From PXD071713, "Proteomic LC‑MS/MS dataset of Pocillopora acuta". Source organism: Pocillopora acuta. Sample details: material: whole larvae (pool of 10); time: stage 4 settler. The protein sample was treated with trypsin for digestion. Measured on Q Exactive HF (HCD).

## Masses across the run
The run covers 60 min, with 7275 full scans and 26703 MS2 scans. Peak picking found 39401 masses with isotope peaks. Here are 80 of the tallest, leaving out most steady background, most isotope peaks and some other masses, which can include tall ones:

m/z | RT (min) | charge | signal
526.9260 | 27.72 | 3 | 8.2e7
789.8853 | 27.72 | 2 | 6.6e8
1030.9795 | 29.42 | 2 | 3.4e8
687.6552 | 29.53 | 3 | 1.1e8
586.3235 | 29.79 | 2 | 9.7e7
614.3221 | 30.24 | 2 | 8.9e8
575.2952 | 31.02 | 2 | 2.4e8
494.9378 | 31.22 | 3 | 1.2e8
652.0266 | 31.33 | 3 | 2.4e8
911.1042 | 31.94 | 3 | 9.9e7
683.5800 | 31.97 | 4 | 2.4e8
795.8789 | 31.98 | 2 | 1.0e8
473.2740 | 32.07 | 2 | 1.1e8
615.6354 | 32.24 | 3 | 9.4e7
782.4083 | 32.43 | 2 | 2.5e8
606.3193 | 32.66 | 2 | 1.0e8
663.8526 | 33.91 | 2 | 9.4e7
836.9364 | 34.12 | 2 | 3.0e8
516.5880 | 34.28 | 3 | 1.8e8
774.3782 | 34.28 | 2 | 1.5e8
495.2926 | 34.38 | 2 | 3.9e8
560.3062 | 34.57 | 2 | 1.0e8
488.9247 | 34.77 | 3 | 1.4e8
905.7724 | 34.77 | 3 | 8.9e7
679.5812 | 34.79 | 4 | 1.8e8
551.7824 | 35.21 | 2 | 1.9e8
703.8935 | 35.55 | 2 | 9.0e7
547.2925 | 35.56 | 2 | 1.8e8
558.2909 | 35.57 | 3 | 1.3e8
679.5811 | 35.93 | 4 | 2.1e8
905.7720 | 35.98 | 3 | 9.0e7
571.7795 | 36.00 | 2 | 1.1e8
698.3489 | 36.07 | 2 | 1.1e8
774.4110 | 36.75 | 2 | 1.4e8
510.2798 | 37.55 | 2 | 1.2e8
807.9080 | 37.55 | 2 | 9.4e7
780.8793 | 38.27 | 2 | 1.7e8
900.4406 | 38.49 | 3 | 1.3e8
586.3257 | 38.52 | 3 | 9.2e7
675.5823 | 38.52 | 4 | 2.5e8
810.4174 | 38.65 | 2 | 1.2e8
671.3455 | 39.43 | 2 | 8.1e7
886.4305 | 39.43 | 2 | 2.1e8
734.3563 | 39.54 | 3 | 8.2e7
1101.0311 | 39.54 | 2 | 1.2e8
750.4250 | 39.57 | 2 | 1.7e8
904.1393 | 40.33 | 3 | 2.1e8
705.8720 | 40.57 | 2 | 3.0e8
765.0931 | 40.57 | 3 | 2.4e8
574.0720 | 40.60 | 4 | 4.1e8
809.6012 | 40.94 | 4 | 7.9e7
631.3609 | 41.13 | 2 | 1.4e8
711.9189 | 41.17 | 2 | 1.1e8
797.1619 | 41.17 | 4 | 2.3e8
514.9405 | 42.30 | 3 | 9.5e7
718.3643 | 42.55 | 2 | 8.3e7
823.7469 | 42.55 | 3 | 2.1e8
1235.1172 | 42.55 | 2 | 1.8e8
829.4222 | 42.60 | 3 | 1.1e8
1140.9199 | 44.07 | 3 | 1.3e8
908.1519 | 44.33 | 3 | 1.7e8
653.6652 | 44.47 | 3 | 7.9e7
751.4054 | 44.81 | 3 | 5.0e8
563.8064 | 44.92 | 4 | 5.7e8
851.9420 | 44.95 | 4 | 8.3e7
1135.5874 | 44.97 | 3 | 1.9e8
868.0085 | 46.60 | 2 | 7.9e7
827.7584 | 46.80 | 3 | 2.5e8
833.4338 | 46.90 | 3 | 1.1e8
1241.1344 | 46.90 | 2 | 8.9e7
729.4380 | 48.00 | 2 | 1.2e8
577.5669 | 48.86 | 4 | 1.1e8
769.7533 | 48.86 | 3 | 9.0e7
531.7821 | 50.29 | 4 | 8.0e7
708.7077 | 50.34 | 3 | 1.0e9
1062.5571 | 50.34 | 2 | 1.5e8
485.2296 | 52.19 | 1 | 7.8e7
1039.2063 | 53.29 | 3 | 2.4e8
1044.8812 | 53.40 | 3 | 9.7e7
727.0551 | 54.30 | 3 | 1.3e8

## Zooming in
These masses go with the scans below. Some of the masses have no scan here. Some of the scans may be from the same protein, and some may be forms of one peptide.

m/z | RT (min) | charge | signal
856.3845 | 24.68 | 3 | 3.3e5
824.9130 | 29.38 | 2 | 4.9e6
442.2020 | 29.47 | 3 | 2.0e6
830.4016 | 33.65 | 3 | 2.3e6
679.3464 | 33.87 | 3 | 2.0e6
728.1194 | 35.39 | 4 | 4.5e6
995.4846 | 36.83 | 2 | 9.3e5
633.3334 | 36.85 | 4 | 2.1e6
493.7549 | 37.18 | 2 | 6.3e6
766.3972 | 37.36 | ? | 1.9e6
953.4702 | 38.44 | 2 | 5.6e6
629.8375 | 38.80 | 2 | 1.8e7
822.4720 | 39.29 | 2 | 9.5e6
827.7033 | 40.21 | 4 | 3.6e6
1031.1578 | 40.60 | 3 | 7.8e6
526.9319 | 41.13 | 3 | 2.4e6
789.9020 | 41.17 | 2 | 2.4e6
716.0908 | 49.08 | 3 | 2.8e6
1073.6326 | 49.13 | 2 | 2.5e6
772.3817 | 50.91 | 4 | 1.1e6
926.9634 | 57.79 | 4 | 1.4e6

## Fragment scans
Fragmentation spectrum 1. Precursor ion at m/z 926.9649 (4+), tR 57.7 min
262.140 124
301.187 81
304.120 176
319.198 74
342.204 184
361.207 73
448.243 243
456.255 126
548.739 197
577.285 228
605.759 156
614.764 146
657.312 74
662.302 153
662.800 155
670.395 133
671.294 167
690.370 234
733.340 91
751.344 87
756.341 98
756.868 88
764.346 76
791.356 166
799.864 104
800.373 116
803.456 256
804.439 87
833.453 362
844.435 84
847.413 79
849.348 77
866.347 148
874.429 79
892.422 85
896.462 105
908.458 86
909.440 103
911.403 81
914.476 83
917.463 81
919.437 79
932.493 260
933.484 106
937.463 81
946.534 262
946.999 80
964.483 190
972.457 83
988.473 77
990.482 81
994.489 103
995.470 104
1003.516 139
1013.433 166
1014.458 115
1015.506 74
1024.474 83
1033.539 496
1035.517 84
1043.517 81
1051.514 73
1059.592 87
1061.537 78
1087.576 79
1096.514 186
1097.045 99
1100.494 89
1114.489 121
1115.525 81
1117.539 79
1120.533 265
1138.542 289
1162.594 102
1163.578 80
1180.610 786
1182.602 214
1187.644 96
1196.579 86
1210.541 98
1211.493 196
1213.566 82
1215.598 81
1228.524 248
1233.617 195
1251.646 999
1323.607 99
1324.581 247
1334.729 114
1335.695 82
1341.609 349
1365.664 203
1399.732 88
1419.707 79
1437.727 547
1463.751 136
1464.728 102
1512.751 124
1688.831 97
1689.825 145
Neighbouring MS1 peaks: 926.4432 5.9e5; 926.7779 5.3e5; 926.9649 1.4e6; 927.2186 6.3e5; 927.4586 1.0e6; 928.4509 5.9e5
Matches:
1) DLLITGHEDGSINFWDVSQLEM[Oxidation]QLIYTLHTAK isolated at M+1, probability 98%
Protein: Uncharacterized protein (pdam_00010055, A0A3M6TT20, Pocillopora damicornis)
Labelled peaks:
y3 319.20
y4 456.26
y6 670.40
y7 833.45
y8 946.53
y11 1334.73
y12 1463.75
y15^2+ 896.46
y17^2+ 1003.52
b3 342.20
b9 994.49
b10 1051.51
b11 1138.54
b12 1251.65
b13 1365.66
b14 1512.75
b14^2+ 756.87
y3-18 301.19
y14-17^2+ 844.44
b11-18 1120.53
b12-18 1233.62

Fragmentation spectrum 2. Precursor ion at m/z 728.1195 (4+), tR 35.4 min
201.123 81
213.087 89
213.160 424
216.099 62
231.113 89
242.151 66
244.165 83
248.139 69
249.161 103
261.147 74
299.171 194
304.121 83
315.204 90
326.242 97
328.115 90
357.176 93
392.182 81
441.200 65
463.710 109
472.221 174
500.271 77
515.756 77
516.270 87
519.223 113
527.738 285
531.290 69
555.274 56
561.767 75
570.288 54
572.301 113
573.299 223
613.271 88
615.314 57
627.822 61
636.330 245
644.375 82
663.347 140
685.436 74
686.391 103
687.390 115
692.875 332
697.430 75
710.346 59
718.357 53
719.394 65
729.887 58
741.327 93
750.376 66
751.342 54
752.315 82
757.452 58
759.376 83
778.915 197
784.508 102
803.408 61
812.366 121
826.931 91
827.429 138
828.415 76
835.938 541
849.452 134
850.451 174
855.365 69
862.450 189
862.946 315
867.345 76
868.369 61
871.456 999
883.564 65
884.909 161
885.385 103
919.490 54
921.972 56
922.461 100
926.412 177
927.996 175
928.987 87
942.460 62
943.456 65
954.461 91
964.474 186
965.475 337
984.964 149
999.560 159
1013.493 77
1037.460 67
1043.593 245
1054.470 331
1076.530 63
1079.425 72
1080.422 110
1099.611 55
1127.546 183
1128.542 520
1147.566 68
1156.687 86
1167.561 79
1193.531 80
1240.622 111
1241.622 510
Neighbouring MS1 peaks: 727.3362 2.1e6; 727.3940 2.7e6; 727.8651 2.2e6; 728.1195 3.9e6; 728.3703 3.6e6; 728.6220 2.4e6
Matches:
1) AGAFEHQANQIANTAIQLANAGGNTNRR isolated at M+1, probability 90%
Protein: Vinculin (pdam_00004077, A0A3M6UC49, Pocillopora damicornis)
Labelled peaks:
y10^2+ 515.76
y11^2+ 572.30
y12^2+ 636.33
y13^2+ 692.88
y15^2+ 778.92
y16^2+ 835.94
y17^2+ 871.46
y18^2+ 928.00
b6 613.27
b7 741.33
b8 812.37
b9 926.41
b9^2+ 463.71
b10 1054.47
b10^2+ 527.74
b11 1167.56
y8-18 827.43
y8-17 828.42
y10-17 1013.49
y12-17^2+ 627.82
y14-18^2+ 719.39
y16-18^2+ 826.93
y17-18^2+ 862.45
y17-17^2+ 862.95
y18-17^2+ 919.49
b10-17^2+ 519.22
internal IAN 299.17

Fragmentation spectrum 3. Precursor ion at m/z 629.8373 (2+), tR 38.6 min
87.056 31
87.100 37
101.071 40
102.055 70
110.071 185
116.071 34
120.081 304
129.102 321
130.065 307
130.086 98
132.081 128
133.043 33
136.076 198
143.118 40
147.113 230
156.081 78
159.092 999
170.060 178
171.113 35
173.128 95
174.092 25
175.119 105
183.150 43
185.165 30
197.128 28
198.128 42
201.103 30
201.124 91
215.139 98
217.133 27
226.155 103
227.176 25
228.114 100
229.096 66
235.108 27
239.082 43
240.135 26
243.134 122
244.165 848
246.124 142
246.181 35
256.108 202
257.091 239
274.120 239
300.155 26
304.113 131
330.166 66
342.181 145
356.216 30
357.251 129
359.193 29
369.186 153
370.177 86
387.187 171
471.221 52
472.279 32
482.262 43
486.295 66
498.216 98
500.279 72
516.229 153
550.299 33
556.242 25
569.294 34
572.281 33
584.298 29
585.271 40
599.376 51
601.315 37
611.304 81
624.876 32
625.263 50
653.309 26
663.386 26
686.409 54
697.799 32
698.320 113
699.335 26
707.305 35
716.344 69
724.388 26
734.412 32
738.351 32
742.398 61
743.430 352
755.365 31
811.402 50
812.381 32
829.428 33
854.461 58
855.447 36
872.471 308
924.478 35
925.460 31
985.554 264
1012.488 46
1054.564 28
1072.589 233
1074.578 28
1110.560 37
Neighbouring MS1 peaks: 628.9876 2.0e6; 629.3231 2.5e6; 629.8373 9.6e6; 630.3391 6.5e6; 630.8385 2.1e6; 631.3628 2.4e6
Matches:
1) WSLEGSLEIPK, probability 99%
Protein: Uncharacterized protein (pdam_00010055, A0A3M6TT20, Pocillopora damicornis)
Labelled peaks:
y1 147.11
y2 244.17
y3 357.25
y4 486.30
y5 599.38
y6 686.41
y7 743.43
y8 872.47
y9 985.55
y10 1072.59
b2 274.12
y1-18 129.10
y1-17 130.09
y2-18 226.16
y8-18 854.46
y8-17 855.45
b2-18 256.11
b7-18 755.37
a2 246.12
internal SL-28 173.13
internal SL 201.12
internal LE-28 215.14
internal LE 243.13
internal LEG 300.16
internal SLE 330.17
internal LEI 356.22
internal SLEG 387.19
E immonium 102.06
W immonium 159.09

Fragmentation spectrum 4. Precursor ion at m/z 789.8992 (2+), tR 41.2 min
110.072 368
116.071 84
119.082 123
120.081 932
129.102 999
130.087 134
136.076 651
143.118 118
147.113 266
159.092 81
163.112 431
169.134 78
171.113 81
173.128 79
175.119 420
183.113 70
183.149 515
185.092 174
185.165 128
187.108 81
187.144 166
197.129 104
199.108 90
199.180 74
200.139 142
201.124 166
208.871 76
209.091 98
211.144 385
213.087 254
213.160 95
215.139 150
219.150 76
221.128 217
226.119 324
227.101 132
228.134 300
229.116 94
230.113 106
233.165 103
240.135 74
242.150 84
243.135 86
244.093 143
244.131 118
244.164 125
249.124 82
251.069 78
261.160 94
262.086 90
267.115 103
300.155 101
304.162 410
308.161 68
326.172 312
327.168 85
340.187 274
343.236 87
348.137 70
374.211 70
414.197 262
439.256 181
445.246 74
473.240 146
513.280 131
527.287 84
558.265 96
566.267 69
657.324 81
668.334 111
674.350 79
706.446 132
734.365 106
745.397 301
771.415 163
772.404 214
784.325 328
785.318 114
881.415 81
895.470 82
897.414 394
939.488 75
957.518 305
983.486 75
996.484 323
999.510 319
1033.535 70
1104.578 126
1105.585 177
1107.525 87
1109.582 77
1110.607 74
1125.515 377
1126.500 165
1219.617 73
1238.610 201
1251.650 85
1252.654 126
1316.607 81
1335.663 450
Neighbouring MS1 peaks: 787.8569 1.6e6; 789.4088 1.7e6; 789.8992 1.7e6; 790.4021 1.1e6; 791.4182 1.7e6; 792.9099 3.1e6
Matches:
1) DKPLEVLSMFDER, probability 99%
Protein: Uncharacterized protein (PMEA_00004039, A0AAU9WDZ7, Pocillopora meandrina)
Labelled peaks:
y1 175.12
y2 304.16
y6 784.33
y7 897.41
y8 996.48
y10 1238.61
y11 1335.66
y11^2+ 668.33
b2 244.13
y9-18 1107.53
b2-18 226.12
b2-17 227.10
internal PLE 340.19
internal PLEV 439.26
F immonium 120.08
Probable co-eluting peptide: DPIFFPSFIHTQK [z=2] - y1 147.11, b2 213.09, b3 326.17, b4 473.24, y4 513.28, y8 957.52, y9 1104.58, y10 1251.65

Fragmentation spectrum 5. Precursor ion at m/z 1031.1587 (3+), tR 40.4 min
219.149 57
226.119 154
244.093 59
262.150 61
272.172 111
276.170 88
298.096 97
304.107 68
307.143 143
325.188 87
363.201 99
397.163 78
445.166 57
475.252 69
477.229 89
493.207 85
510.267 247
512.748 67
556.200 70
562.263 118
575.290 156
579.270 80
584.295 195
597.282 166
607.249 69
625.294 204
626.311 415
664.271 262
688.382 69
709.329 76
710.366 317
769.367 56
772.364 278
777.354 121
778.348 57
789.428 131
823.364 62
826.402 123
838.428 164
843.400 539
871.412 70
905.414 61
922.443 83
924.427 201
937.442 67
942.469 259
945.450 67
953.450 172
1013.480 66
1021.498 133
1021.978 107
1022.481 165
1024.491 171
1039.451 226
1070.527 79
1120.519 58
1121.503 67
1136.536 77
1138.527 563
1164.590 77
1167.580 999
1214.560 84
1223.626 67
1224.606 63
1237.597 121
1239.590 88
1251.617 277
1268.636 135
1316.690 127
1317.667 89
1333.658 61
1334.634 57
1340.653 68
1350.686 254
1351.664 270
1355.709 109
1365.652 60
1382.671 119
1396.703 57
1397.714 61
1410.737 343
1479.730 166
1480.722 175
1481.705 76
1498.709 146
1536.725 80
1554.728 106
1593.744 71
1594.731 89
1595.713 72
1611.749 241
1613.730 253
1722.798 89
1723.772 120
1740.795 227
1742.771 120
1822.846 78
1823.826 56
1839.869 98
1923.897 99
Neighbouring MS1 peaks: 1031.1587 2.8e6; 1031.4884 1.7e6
Matches:
1) HC[Carbamidomethyl]VSLIQDANLVEGGDNTPQVAFDFTSR isolated at M+1, probability 99%
Protein: Uncharacterized protein (pdam_00010055, A0A3M6TT20, Pocillopora damicornis)
Labelled peaks:
y2 262.15
y3 363.20
y4 510.27
y5 625.29
y6 772.36
y7 843.40
y8 942.47
y9 1070.53
y10 1167.58
y10^2+ 584.30
y11 1268.64
y12 1382.67
y14 1554.73
y15 1611.75
y16 1740.80
y17 1839.87
b2 298.10
b3 397.16
b5 597.28
b6 710.37
b7 838.43
b8 953.45
b8^2+ 477.23
b9 1024.49
b9^2+ 512.75
b10 1138.53
b11 1251.62
b11^2+ 626.31
b12 1350.69
b13 1479.73
b17 1822.85
b18 1923.90
y10-18^2+ 575.29
y12-17 1365.65
y15-17 1594.73
y16-17 1723.77
b5-18 579.27
b10-18 1120.52
b10-17 1121.50
b12-17 1333.66
a11 1223.63
internal PQ 226.12
internal QD 244.09
internal PQV 325.19
b13 13C 1480.72

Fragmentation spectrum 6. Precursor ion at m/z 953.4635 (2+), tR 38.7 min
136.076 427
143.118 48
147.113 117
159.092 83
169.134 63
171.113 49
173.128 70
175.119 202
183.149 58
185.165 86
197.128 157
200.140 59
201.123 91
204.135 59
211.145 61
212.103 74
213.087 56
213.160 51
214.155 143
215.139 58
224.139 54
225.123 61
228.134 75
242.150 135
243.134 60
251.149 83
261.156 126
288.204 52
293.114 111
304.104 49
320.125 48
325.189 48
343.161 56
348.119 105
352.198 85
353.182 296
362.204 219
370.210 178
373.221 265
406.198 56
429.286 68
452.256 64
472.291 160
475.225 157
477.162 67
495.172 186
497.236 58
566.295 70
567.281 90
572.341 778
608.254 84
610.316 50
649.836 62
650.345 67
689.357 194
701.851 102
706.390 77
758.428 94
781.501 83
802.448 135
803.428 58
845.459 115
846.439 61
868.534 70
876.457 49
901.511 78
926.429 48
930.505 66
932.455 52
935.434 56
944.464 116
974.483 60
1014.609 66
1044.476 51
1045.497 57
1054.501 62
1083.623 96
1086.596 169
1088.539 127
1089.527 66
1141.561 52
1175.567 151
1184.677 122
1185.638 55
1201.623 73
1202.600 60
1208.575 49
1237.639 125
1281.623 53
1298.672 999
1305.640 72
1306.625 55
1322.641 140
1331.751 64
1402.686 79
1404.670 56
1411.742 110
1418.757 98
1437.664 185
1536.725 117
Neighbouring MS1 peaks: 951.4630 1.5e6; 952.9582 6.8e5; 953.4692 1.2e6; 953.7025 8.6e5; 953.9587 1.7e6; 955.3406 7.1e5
Matches:
1) QLQVDFSNESWPITGGK, probability 90%
Protein: Uncharacterized protein (pdam_00010055, A0A3M6TT20, Pocillopora damicornis)
Labelled peaks:
y1 147.11
y2 204.14
y3 261.16
y4 362.20
y6 572.34
y7 758.43
y8 845.46
y10 1088.54
y11 1175.57
y12 1322.64
y13 1437.66
y14 1536.73
b2 242.15
b3 370.21
b8 932.46
b2-18 224.14
b2-17 225.12
b3-18 352.20
b3-17 353.18
b4-17 452.26
b5-18 566.30
b5-17 567.28
b9-17 1044.48
a2 214.16
precursor-18^2+ 944.46
internal QVD 343.16
W immonium 159.09

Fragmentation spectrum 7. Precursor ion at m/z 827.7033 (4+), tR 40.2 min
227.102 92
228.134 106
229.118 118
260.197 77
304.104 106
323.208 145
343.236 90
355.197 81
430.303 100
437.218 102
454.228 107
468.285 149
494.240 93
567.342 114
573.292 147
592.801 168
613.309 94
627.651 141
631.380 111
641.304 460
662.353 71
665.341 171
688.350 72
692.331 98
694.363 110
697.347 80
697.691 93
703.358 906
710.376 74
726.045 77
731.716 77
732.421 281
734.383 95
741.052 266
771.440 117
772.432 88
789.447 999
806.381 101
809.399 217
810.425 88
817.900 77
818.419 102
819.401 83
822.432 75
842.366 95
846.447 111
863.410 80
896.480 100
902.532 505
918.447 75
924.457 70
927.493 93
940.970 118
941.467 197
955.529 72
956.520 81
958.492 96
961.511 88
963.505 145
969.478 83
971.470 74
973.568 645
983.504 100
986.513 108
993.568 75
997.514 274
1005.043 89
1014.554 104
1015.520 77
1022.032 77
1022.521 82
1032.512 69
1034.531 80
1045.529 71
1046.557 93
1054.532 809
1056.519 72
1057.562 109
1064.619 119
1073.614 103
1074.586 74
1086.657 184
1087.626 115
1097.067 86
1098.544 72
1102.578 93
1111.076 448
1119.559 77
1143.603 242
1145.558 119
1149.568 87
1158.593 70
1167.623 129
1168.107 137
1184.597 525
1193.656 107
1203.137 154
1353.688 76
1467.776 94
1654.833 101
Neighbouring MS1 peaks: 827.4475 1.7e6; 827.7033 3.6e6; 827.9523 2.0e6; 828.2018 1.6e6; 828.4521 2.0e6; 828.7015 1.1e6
Matches:
1) AVEHGFPPKPSAIAHDPELNLLAIGTSNGLLK isolated at M+1, probability 99%
Protein: Uncharacterized protein (pdam_00010055, A0A3M6TT20, Pocillopora damicornis)
Labelled peaks:
y2 260.20
y4 430.30
y6 631.38
y7 732.42
y8 789.45
y9 902.53
y10 973.57
y11 1086.66
b4 437.22
b5 494.24
b6 641.30
b9 963.51
b16 1654.83
b18^2+ 940.97
b18^3+ 627.65
b19^2+ 997.51
b19^3+ 665.34
b20^2+ 1054.53
b20^3+ 703.36
b21^2+ 1111.08
b21^3+ 741.05
b22^2+ 1167.62
b23^2+ 1203.14
b29^2+ 1467.78
y8-18 771.44
b16-17^2+ 819.40
b20-18^2+ 1045.53
a6 613.31
internal PE 227.10
internal LN 228.13
internal VE 229.12
internal PPK 323.21
internal PELN 454.23
b18^2+ 13C 941.47

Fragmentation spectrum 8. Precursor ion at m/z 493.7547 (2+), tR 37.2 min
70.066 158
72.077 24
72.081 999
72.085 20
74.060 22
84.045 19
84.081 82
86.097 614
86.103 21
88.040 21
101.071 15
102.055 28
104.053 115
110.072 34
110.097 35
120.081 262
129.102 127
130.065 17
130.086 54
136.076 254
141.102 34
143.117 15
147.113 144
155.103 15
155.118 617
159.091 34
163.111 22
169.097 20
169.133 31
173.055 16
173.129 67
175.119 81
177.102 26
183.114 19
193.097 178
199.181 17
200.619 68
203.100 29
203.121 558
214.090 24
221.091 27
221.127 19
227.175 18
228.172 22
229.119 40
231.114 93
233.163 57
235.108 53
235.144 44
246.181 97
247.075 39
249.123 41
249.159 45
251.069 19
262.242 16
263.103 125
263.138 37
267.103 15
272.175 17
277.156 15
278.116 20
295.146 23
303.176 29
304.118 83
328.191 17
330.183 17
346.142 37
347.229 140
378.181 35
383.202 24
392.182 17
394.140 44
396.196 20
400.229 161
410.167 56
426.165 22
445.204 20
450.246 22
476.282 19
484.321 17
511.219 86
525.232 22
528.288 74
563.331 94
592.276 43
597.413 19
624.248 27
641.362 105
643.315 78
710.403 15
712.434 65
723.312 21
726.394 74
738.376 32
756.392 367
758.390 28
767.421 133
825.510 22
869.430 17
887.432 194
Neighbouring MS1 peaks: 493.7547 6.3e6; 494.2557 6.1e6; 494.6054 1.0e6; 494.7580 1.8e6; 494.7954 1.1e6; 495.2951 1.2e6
Matches:
1) VMDFFTVK, probability 99%
Protein: Uncharacterized protein (pdam_00010055, A0A3M6TT20, Pocillopora damicornis)
Labelled peaks:
y1 147.11
y2 246.18
y3 347.23
y5 641.36
y6 756.39
y7 887.43
b2 231.11
b3 346.14
y1-18 129.10
y1-17 130.09
y2-18 228.17
y4-18 476.28
y6-18 738.38
y7-18 869.43
b6-18 723.31
a2 203.12
internal FT-28 221.13
internal DF-28 235.11
internal MD 247.08
internal FT 249.12
internal DF 263.10
internal FF 295.15
internal MDF 394.14
internal DFF 410.17
internal DFFT 511.22
V immonium 72.08
T immonium 74.06
K-17 immonium 84.08
D immonium 88.04
M immonium 104.05
F immonium 120.08
Probable co-eluting peptide: GYGFLQFR [z=2] - y1 175.12, b2 221.09, b3 278.12, y3 450.25, y4 563.33, y5 710.40, y6 767.42

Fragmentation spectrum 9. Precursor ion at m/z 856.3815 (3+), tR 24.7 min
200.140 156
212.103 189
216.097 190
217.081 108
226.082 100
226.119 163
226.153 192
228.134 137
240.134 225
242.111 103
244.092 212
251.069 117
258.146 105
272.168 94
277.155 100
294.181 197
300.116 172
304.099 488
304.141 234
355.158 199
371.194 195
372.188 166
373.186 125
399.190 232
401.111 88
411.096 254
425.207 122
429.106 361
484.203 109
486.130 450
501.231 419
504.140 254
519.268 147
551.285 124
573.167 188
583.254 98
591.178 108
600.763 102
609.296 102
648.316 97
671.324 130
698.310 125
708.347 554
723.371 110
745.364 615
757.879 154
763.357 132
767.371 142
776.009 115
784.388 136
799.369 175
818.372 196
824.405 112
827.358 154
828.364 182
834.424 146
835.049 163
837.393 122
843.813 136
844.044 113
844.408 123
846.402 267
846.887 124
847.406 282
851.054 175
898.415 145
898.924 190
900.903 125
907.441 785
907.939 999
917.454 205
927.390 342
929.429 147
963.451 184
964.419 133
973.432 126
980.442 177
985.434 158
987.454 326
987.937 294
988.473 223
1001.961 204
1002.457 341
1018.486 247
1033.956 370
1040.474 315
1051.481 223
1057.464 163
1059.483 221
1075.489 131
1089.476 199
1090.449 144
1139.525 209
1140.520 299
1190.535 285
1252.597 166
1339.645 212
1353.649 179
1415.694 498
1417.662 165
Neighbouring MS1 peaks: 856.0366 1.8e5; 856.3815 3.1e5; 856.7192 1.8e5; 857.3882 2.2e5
Matches:
1) NEKEPDM[Oxidation]SGSHSLVIC[Carbamidomethyl]SEEQFK, probability 98%
Protein: Uncharacterized protein (pdam_00010055, A0A3M6TT20, Pocillopora damicornis)
Labelled peaks:
y2 294.18
y4 551.29
y6 767.37
y7 927.39
y8 1040.47
y9 1139.53
y11 1339.65
y17^2+ 985.43
y18^2+ 1033.96
y21^3+ 818.37
b2 244.09
b3 372.19
b4 501.23
b16^2+ 900.90
y2-17 277.16
y18-64^2+ 1001.96
y19-18^2+ 1089.48
b2-18 226.08
b3-17 355.16
b4-17 484.20
b4-18^2+ 242.11
a2 216.10
precursor-64^3+ 835.05
y18-64^2+ 13C 1002.46

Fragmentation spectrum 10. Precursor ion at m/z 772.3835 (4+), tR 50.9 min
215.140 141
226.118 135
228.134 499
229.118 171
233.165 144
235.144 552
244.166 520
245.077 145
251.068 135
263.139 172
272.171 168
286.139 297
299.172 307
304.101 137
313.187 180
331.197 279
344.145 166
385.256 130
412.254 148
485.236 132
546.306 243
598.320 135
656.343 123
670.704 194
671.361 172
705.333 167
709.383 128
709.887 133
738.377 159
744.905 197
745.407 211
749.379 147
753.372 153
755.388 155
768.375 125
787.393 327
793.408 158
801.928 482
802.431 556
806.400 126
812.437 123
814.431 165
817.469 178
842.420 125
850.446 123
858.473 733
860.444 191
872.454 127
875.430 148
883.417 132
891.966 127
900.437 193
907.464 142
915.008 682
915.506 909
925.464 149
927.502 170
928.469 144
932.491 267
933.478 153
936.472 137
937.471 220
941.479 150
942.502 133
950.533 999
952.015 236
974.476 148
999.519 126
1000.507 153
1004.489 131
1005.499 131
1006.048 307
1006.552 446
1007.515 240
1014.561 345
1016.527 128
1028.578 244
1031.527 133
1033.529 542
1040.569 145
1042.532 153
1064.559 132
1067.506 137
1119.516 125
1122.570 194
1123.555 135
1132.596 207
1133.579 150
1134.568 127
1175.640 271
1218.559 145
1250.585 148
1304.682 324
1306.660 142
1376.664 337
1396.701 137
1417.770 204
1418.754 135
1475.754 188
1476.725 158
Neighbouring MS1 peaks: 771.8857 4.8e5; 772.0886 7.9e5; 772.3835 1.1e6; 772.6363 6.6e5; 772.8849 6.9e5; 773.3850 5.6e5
Matches:
1) VYEGYKPVWFENVVDEVTDTAVHVYK, probability 90%
Protein: Oxysterol-binding protein (pdam_00000317, A0A3M6UK19, Pocillopora damicornis)
Labelled peaks:
y4 546.31
y7 817.47
y8 932.49
y9 1033.53
y10 1132.60
y12 1376.66
y13 1475.75
y13^2+ 738.38
b2 263.14
b8 936.47
b9 1122.57
b13^2+ 806.40
y9-17 1016.53
y16-18^2+ 900.44
y17-17^2+ 974.48
y18-17^2+ 1067.51
a2 235.14

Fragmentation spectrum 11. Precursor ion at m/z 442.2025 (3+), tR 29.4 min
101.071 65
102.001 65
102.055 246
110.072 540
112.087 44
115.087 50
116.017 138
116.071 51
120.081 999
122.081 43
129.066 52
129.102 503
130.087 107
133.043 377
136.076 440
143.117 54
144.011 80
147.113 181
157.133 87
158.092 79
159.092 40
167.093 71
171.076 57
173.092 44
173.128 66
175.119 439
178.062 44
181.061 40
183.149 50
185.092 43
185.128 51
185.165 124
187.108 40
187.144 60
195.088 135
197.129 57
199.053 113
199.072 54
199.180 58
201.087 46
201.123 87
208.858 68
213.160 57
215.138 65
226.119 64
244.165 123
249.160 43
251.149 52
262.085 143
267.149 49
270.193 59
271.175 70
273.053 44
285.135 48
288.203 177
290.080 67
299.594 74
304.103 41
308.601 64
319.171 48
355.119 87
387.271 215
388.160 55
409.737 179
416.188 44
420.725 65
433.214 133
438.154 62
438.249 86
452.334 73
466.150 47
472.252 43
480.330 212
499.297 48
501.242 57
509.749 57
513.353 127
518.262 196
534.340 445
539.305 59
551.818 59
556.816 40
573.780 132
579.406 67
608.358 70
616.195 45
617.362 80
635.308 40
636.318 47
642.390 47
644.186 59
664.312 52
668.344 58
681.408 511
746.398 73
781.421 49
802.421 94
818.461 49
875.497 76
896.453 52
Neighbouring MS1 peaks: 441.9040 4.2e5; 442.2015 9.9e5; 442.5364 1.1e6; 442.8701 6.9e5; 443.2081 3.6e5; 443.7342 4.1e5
Matches:
1) C[Carbamidomethyl]EC[Carbamidomethyl]GHFFVLR, probability 99%
Protein: Uncharacterized protein (PMEA_00004039, A0AAU9WDZ7, Pocillopora meandrina)
Labelled peaks:
y1 175.12
y2 288.20
y3 387.27
y4 534.34
y5 681.41
y6 818.46
y6^2+ 409.74
y7 875.50
y7^2+ 438.25
y8^2+ 518.26
b2 290.08
b5 644.19
y1-17 158.09
y2-18 270.19
y2-17 271.18
y8-17^2+ 509.75
y9-18^2+ 573.78
a1 133.04
a2 262.09
a5 616.20
internal GH-28 167.09
internal VL-28 185.17
internal GH 195.09
internal VL 213.16
internal HF 285.14
internal C[Carbamidomethyl]GH 355.12
E immonium 102.06
H immonium 110.07
R-17 immonium 112.09
F immonium 120.08

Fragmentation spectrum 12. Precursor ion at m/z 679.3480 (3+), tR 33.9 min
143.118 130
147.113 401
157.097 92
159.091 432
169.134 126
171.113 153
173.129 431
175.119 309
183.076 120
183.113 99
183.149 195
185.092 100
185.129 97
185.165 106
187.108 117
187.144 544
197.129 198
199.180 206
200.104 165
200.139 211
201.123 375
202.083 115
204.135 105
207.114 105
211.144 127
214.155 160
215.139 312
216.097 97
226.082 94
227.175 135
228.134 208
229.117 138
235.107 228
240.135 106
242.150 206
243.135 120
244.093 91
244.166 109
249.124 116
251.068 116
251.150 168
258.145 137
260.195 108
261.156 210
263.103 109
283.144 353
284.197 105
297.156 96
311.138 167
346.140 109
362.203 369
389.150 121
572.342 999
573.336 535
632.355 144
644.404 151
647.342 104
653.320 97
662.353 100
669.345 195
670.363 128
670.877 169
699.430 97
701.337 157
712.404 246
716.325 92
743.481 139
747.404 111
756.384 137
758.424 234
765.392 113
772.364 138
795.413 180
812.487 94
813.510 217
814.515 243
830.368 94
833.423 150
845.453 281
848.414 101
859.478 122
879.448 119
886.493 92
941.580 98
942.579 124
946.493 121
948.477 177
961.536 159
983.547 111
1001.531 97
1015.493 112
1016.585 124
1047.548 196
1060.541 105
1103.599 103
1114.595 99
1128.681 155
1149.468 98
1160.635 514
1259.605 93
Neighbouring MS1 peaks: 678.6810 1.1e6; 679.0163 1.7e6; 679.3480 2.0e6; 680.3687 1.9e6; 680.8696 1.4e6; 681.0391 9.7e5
Matches:
1) KQLQVDFSNESWPITGGK isolated at M+2, probability 95%
Protein: Uncharacterized protein (pdam_00010055, A0A3M6TT20, Pocillopora damicornis)
Labelled peaks:
y1 147.11
y2 204.14
y3 261.16
y4 362.20
y6 572.34
y7 758.42
y8 845.45
b6 712.40
b7 859.48
b8 946.49
b9 1060.54
y2-17 187.11
y12-17^2+ 653.32
b2-17 240.14
b11-17 1259.61
internal TGG 216.10
W immonium 159.09

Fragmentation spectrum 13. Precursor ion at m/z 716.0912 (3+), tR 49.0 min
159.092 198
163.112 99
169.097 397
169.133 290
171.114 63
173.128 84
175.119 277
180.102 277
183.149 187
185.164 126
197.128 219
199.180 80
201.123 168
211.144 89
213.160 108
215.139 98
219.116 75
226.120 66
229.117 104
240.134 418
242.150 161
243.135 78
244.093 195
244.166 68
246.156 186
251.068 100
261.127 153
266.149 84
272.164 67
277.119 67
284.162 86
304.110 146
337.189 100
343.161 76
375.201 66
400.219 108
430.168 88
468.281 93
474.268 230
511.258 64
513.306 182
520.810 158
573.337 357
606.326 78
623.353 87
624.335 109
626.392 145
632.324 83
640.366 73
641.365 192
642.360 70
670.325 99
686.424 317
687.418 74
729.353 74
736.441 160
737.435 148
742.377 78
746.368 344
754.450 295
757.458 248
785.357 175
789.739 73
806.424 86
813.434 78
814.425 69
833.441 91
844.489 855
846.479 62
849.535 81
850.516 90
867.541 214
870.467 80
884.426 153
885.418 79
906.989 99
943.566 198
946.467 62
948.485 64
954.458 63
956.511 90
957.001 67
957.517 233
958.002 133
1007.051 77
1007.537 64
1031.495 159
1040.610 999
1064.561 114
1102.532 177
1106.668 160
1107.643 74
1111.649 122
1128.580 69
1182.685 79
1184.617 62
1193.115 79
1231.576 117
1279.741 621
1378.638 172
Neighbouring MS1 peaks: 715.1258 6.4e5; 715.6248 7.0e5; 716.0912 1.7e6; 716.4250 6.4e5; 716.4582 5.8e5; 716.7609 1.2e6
Matches:
1) LQTGLQLIPAAPVSALVVEAR, probability 99%
Protein: Uncharacterized protein (pdam_00010055, A0A3M6TT20, Pocillopora damicornis)
Labelled peaks:
y1 175.12
y2 246.16
y3 375.20
y4 474.27
y5 573.34
y6 686.42
y7 757.46
y8 844.49
y9 943.57
y10 1040.61
y10^2+ 520.81
y11 1111.65
y12 1182.69
y13 1279.74
y13^2+ 640.37
b2 242.15
b4 400.22
b5 513.31
b6 641.37
b7 754.45
b8 867.54
b11 1106.67
b6-18 623.35
b6-17 624.34
b7-18 736.44
b8-17 850.52
internal PA 169.10
internal PV-28 169.13
internal GL 171.11
internal IP-28 183.15
internal LV-28 185.16
internal PV 197.13
internal VE-28 201.12
internal IP 211.14
internal LV 213.16
internal VE 229.12
internal PAA 240.13
internal PVS-18 266.15
internal PVS 284.16
internal PAAP 337.19
internal PVSAL 468.28

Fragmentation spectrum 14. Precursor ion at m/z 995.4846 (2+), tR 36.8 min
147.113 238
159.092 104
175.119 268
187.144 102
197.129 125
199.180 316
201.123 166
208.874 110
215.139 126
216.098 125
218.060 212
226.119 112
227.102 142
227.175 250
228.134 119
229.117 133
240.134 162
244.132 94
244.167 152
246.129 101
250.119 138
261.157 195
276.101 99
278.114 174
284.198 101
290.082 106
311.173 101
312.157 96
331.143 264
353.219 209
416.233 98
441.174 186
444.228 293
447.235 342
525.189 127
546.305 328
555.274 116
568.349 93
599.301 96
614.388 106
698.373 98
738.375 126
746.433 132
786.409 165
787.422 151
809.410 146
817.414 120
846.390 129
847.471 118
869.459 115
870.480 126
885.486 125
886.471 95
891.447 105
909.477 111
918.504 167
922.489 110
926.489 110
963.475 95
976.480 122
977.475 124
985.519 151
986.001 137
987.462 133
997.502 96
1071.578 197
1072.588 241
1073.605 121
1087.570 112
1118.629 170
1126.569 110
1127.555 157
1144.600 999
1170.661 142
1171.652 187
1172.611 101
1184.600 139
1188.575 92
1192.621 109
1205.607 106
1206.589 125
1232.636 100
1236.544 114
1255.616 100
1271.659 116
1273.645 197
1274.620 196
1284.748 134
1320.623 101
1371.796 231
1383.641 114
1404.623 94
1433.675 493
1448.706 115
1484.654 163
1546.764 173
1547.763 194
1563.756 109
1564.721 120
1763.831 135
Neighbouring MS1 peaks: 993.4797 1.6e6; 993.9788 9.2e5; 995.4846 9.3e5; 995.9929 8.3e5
Matches:
1) IIGC[Carbamidomethyl]IC[Carbamidomethyl]EPEATSIVWNK, probability 90%
Protein: Uncharacterized protein (PMEA_00004039, A0AAU9WDZ7, Pocillopora meandrina)
Labelled peaks:
y1 147.11
y2 261.16
y3 447.24
y4 546.31
y6 746.43
y7 847.47
y8 918.50
y10 1144.60
y11 1273.65
y12 1433.68
y13 1546.76
y15 1763.83
b2 227.18
b3 284.20
b4 444.23
b7 846.39
y2-17 244.13
y11-18 1255.62
a2 199.18
a4 416.23
internal IGC[Carbamidomethyl] 331.14
internal PEATSI 599.30
W immonium 159.09
y13 13C 1547.76

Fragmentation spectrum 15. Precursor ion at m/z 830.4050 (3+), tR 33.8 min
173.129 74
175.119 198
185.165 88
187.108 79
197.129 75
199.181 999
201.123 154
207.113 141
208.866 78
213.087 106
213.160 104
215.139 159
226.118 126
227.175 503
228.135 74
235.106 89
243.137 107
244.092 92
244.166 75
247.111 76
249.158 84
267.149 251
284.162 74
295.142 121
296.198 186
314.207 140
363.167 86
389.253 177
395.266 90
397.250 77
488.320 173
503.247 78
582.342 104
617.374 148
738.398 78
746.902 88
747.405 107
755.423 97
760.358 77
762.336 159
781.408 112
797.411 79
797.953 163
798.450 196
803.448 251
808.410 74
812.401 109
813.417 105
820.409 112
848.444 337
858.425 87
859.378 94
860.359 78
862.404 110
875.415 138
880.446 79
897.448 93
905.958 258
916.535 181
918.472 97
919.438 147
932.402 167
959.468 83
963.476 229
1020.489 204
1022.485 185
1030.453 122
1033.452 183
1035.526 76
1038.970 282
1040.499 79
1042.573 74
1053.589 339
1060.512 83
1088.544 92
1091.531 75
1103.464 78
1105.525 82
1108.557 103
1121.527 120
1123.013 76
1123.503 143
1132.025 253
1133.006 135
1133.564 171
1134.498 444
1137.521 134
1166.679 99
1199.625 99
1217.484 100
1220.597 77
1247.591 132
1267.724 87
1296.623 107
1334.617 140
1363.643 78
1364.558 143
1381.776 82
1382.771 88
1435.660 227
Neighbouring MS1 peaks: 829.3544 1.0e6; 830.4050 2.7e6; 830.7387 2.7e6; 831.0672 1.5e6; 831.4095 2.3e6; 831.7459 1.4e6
Matches:
1) IISVC[Trioxidation]DDGEQNTIHLWEVNKK, probability 90%
Protein: Uncharacterized protein (pdam_00010055, A0A3M6TT20, Pocillopora damicornis)
Labelled peaks:
y3 389.25
y4 488.32
y5 617.37
y6 803.45
y7 916.54
y8 1053.59
y9 1166.68
y10 1267.72
y11 1381.78
y12^2+ 755.42
y14^2+ 848.44
y15^2+ 905.96
y16^2+ 963.48
y17^2+ 1038.97
y19^2+ 1132.03
b2 227.18
b3 314.21
y12-17^2+ 746.90
y15-17^2+ 897.45
y17-17^2+ 1030.45
y19-18^2+ 1123.01
y19-17^2+ 1123.50
b3-18 296.20
b4-18 395.27
a2 199.18
y12-17^2+ 13C 747.41
y11 13C 1382.77

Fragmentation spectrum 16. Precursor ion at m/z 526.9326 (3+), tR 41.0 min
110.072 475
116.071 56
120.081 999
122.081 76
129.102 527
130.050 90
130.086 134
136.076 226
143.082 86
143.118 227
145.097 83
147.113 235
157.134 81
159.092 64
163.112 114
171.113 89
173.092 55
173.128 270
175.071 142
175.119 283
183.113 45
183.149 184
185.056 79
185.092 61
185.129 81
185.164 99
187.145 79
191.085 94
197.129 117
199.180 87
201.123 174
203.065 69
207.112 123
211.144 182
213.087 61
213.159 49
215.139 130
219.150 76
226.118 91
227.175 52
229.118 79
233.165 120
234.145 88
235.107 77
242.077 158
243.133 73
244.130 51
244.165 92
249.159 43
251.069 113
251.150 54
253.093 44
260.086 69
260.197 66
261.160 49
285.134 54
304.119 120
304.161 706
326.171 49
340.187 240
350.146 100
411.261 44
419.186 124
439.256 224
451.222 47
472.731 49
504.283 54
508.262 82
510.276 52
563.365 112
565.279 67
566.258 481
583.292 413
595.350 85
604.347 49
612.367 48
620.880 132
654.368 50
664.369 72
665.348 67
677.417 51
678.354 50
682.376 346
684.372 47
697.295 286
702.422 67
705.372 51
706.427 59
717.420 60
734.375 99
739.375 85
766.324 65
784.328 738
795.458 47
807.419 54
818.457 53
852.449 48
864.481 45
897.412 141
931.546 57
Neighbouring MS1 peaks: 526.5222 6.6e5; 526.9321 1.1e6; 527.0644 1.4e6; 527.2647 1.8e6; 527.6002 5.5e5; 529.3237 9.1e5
The same neutral mass as scan 4, at another charge and at about the same time. The peaks in common include that scan's b2, y1, y2, y6 and y7.
Matches:
1) DKPLEVLSMFDER, probability 99%
Protein: Uncharacterized protein (PMEA_00004039, A0AAU9WDZ7, Pocillopora meandrina)
Labelled peaks:
y1 175.12
y2 304.16
y3 419.19
y4 566.26
y5 697.30
y6 784.33
y7 897.41
b2 244.13
b6 682.38
b7 795.46
y6-18 766.32
b2-18 226.12
b6-18 664.37
b6-17 665.35
b8-18 864.48
internal PLE 340.19
internal PLEV 439.26
F immonium 120.08

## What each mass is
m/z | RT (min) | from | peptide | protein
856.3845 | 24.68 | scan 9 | NEKEPDM[Oxidation]SGSHSLVIC[Carbamidomethyl]SEEQFK | Uncharacterized protein (A0A3M6TT20)
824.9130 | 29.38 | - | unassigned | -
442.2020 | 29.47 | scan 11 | C[Carbamidomethyl]EC[Carbamidomethyl]GHFFVLR | Uncharacterized protein (A0AAU9WDZ7)
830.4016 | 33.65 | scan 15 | IISVC[Trioxidation]DDGEQNTIHLWEVNKK | Uncharacterized protein (A0A3M6TT20)
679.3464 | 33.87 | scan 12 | KQLQVDFSNESWPITGGK isolated at M+2 | Uncharacterized protein (A0A3M6TT20)
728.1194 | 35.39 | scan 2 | AGAFEHQANQIANTAIQLANAGGNTNRR isolated at M+1 | Vinculin (A0A3M6UC49)
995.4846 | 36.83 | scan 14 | IIGC[Carbamidomethyl]IC[Carbamidomethyl]EPEATSIVWNK | Uncharacterized protein (A0AAU9WDZ7)
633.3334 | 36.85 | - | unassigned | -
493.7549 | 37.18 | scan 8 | VMDFFTVK | Uncharacterized protein (A0A3M6TT20)
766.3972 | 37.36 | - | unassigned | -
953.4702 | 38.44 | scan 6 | QLQVDFSNESWPITGGK | Uncharacterized protein (A0A3M6TT20)
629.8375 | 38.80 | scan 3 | WSLEGSLEIPK | Uncharacterized protein (A0A3M6TT20)
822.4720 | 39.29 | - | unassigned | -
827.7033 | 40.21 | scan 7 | AVEHGFPPKPSAIAHDPELNLLAIGTSNGLLK isolated at M+1 | Uncharacterized protein (A0A3M6TT20)
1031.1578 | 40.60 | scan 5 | HC[Carbamidomethyl]VSLIQDANLVEGGDNTPQVAFDFTSR isolated at M+1 | Uncharacterized protein (A0A3M6TT20)
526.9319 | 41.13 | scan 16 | DKPLEVLSMFDER | Uncharacterized protein (A0AAU9WDZ7)
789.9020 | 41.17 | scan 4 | DKPLEVLSMFDER | Uncharacterized protein (A0AAU9WDZ7)
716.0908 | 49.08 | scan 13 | LQTGLQLIPAAPVSALVVEAR | Uncharacterized protein (A0A3M6TT20)
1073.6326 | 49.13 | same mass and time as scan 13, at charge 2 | LQTGLQLIPAAPVSALVVEAR | Uncharacterized protein (A0A3M6TT20)
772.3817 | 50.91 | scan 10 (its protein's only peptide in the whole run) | VYEGYKPVWFENVVDEVTDTAVHVYK | Oxysterol-binding protein (A0A3M6UK19) (rests on one peptide)
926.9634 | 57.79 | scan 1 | DLLITGHEDGSINFWDVSQLEM[Oxidation]QLIYTLHTAK isolated at M+1 | Uncharacterized protein (A0A3M6TT20)

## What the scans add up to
- Scans 1, 3, 5, 6, 7, 8, 9, 12, 13 and 15: 10 peptides of Uncharacterized protein (pdam_00010055, A0A3M6TT20, Pocillopora damicornis). These scans cover residues 30-61, 92-112, 260-270, 308-343, 411-428, 438-469, 582-602 and 792-813 of its 1207 residues.
- Scans 4, 11, 14 and 16: 3 peptides of Uncharacterized protein (PMEA_00004039, A0AAU9WDZ7, Pocillopora meandrina). These scans cover residues 87-116 and 125-134 of its 150 residues.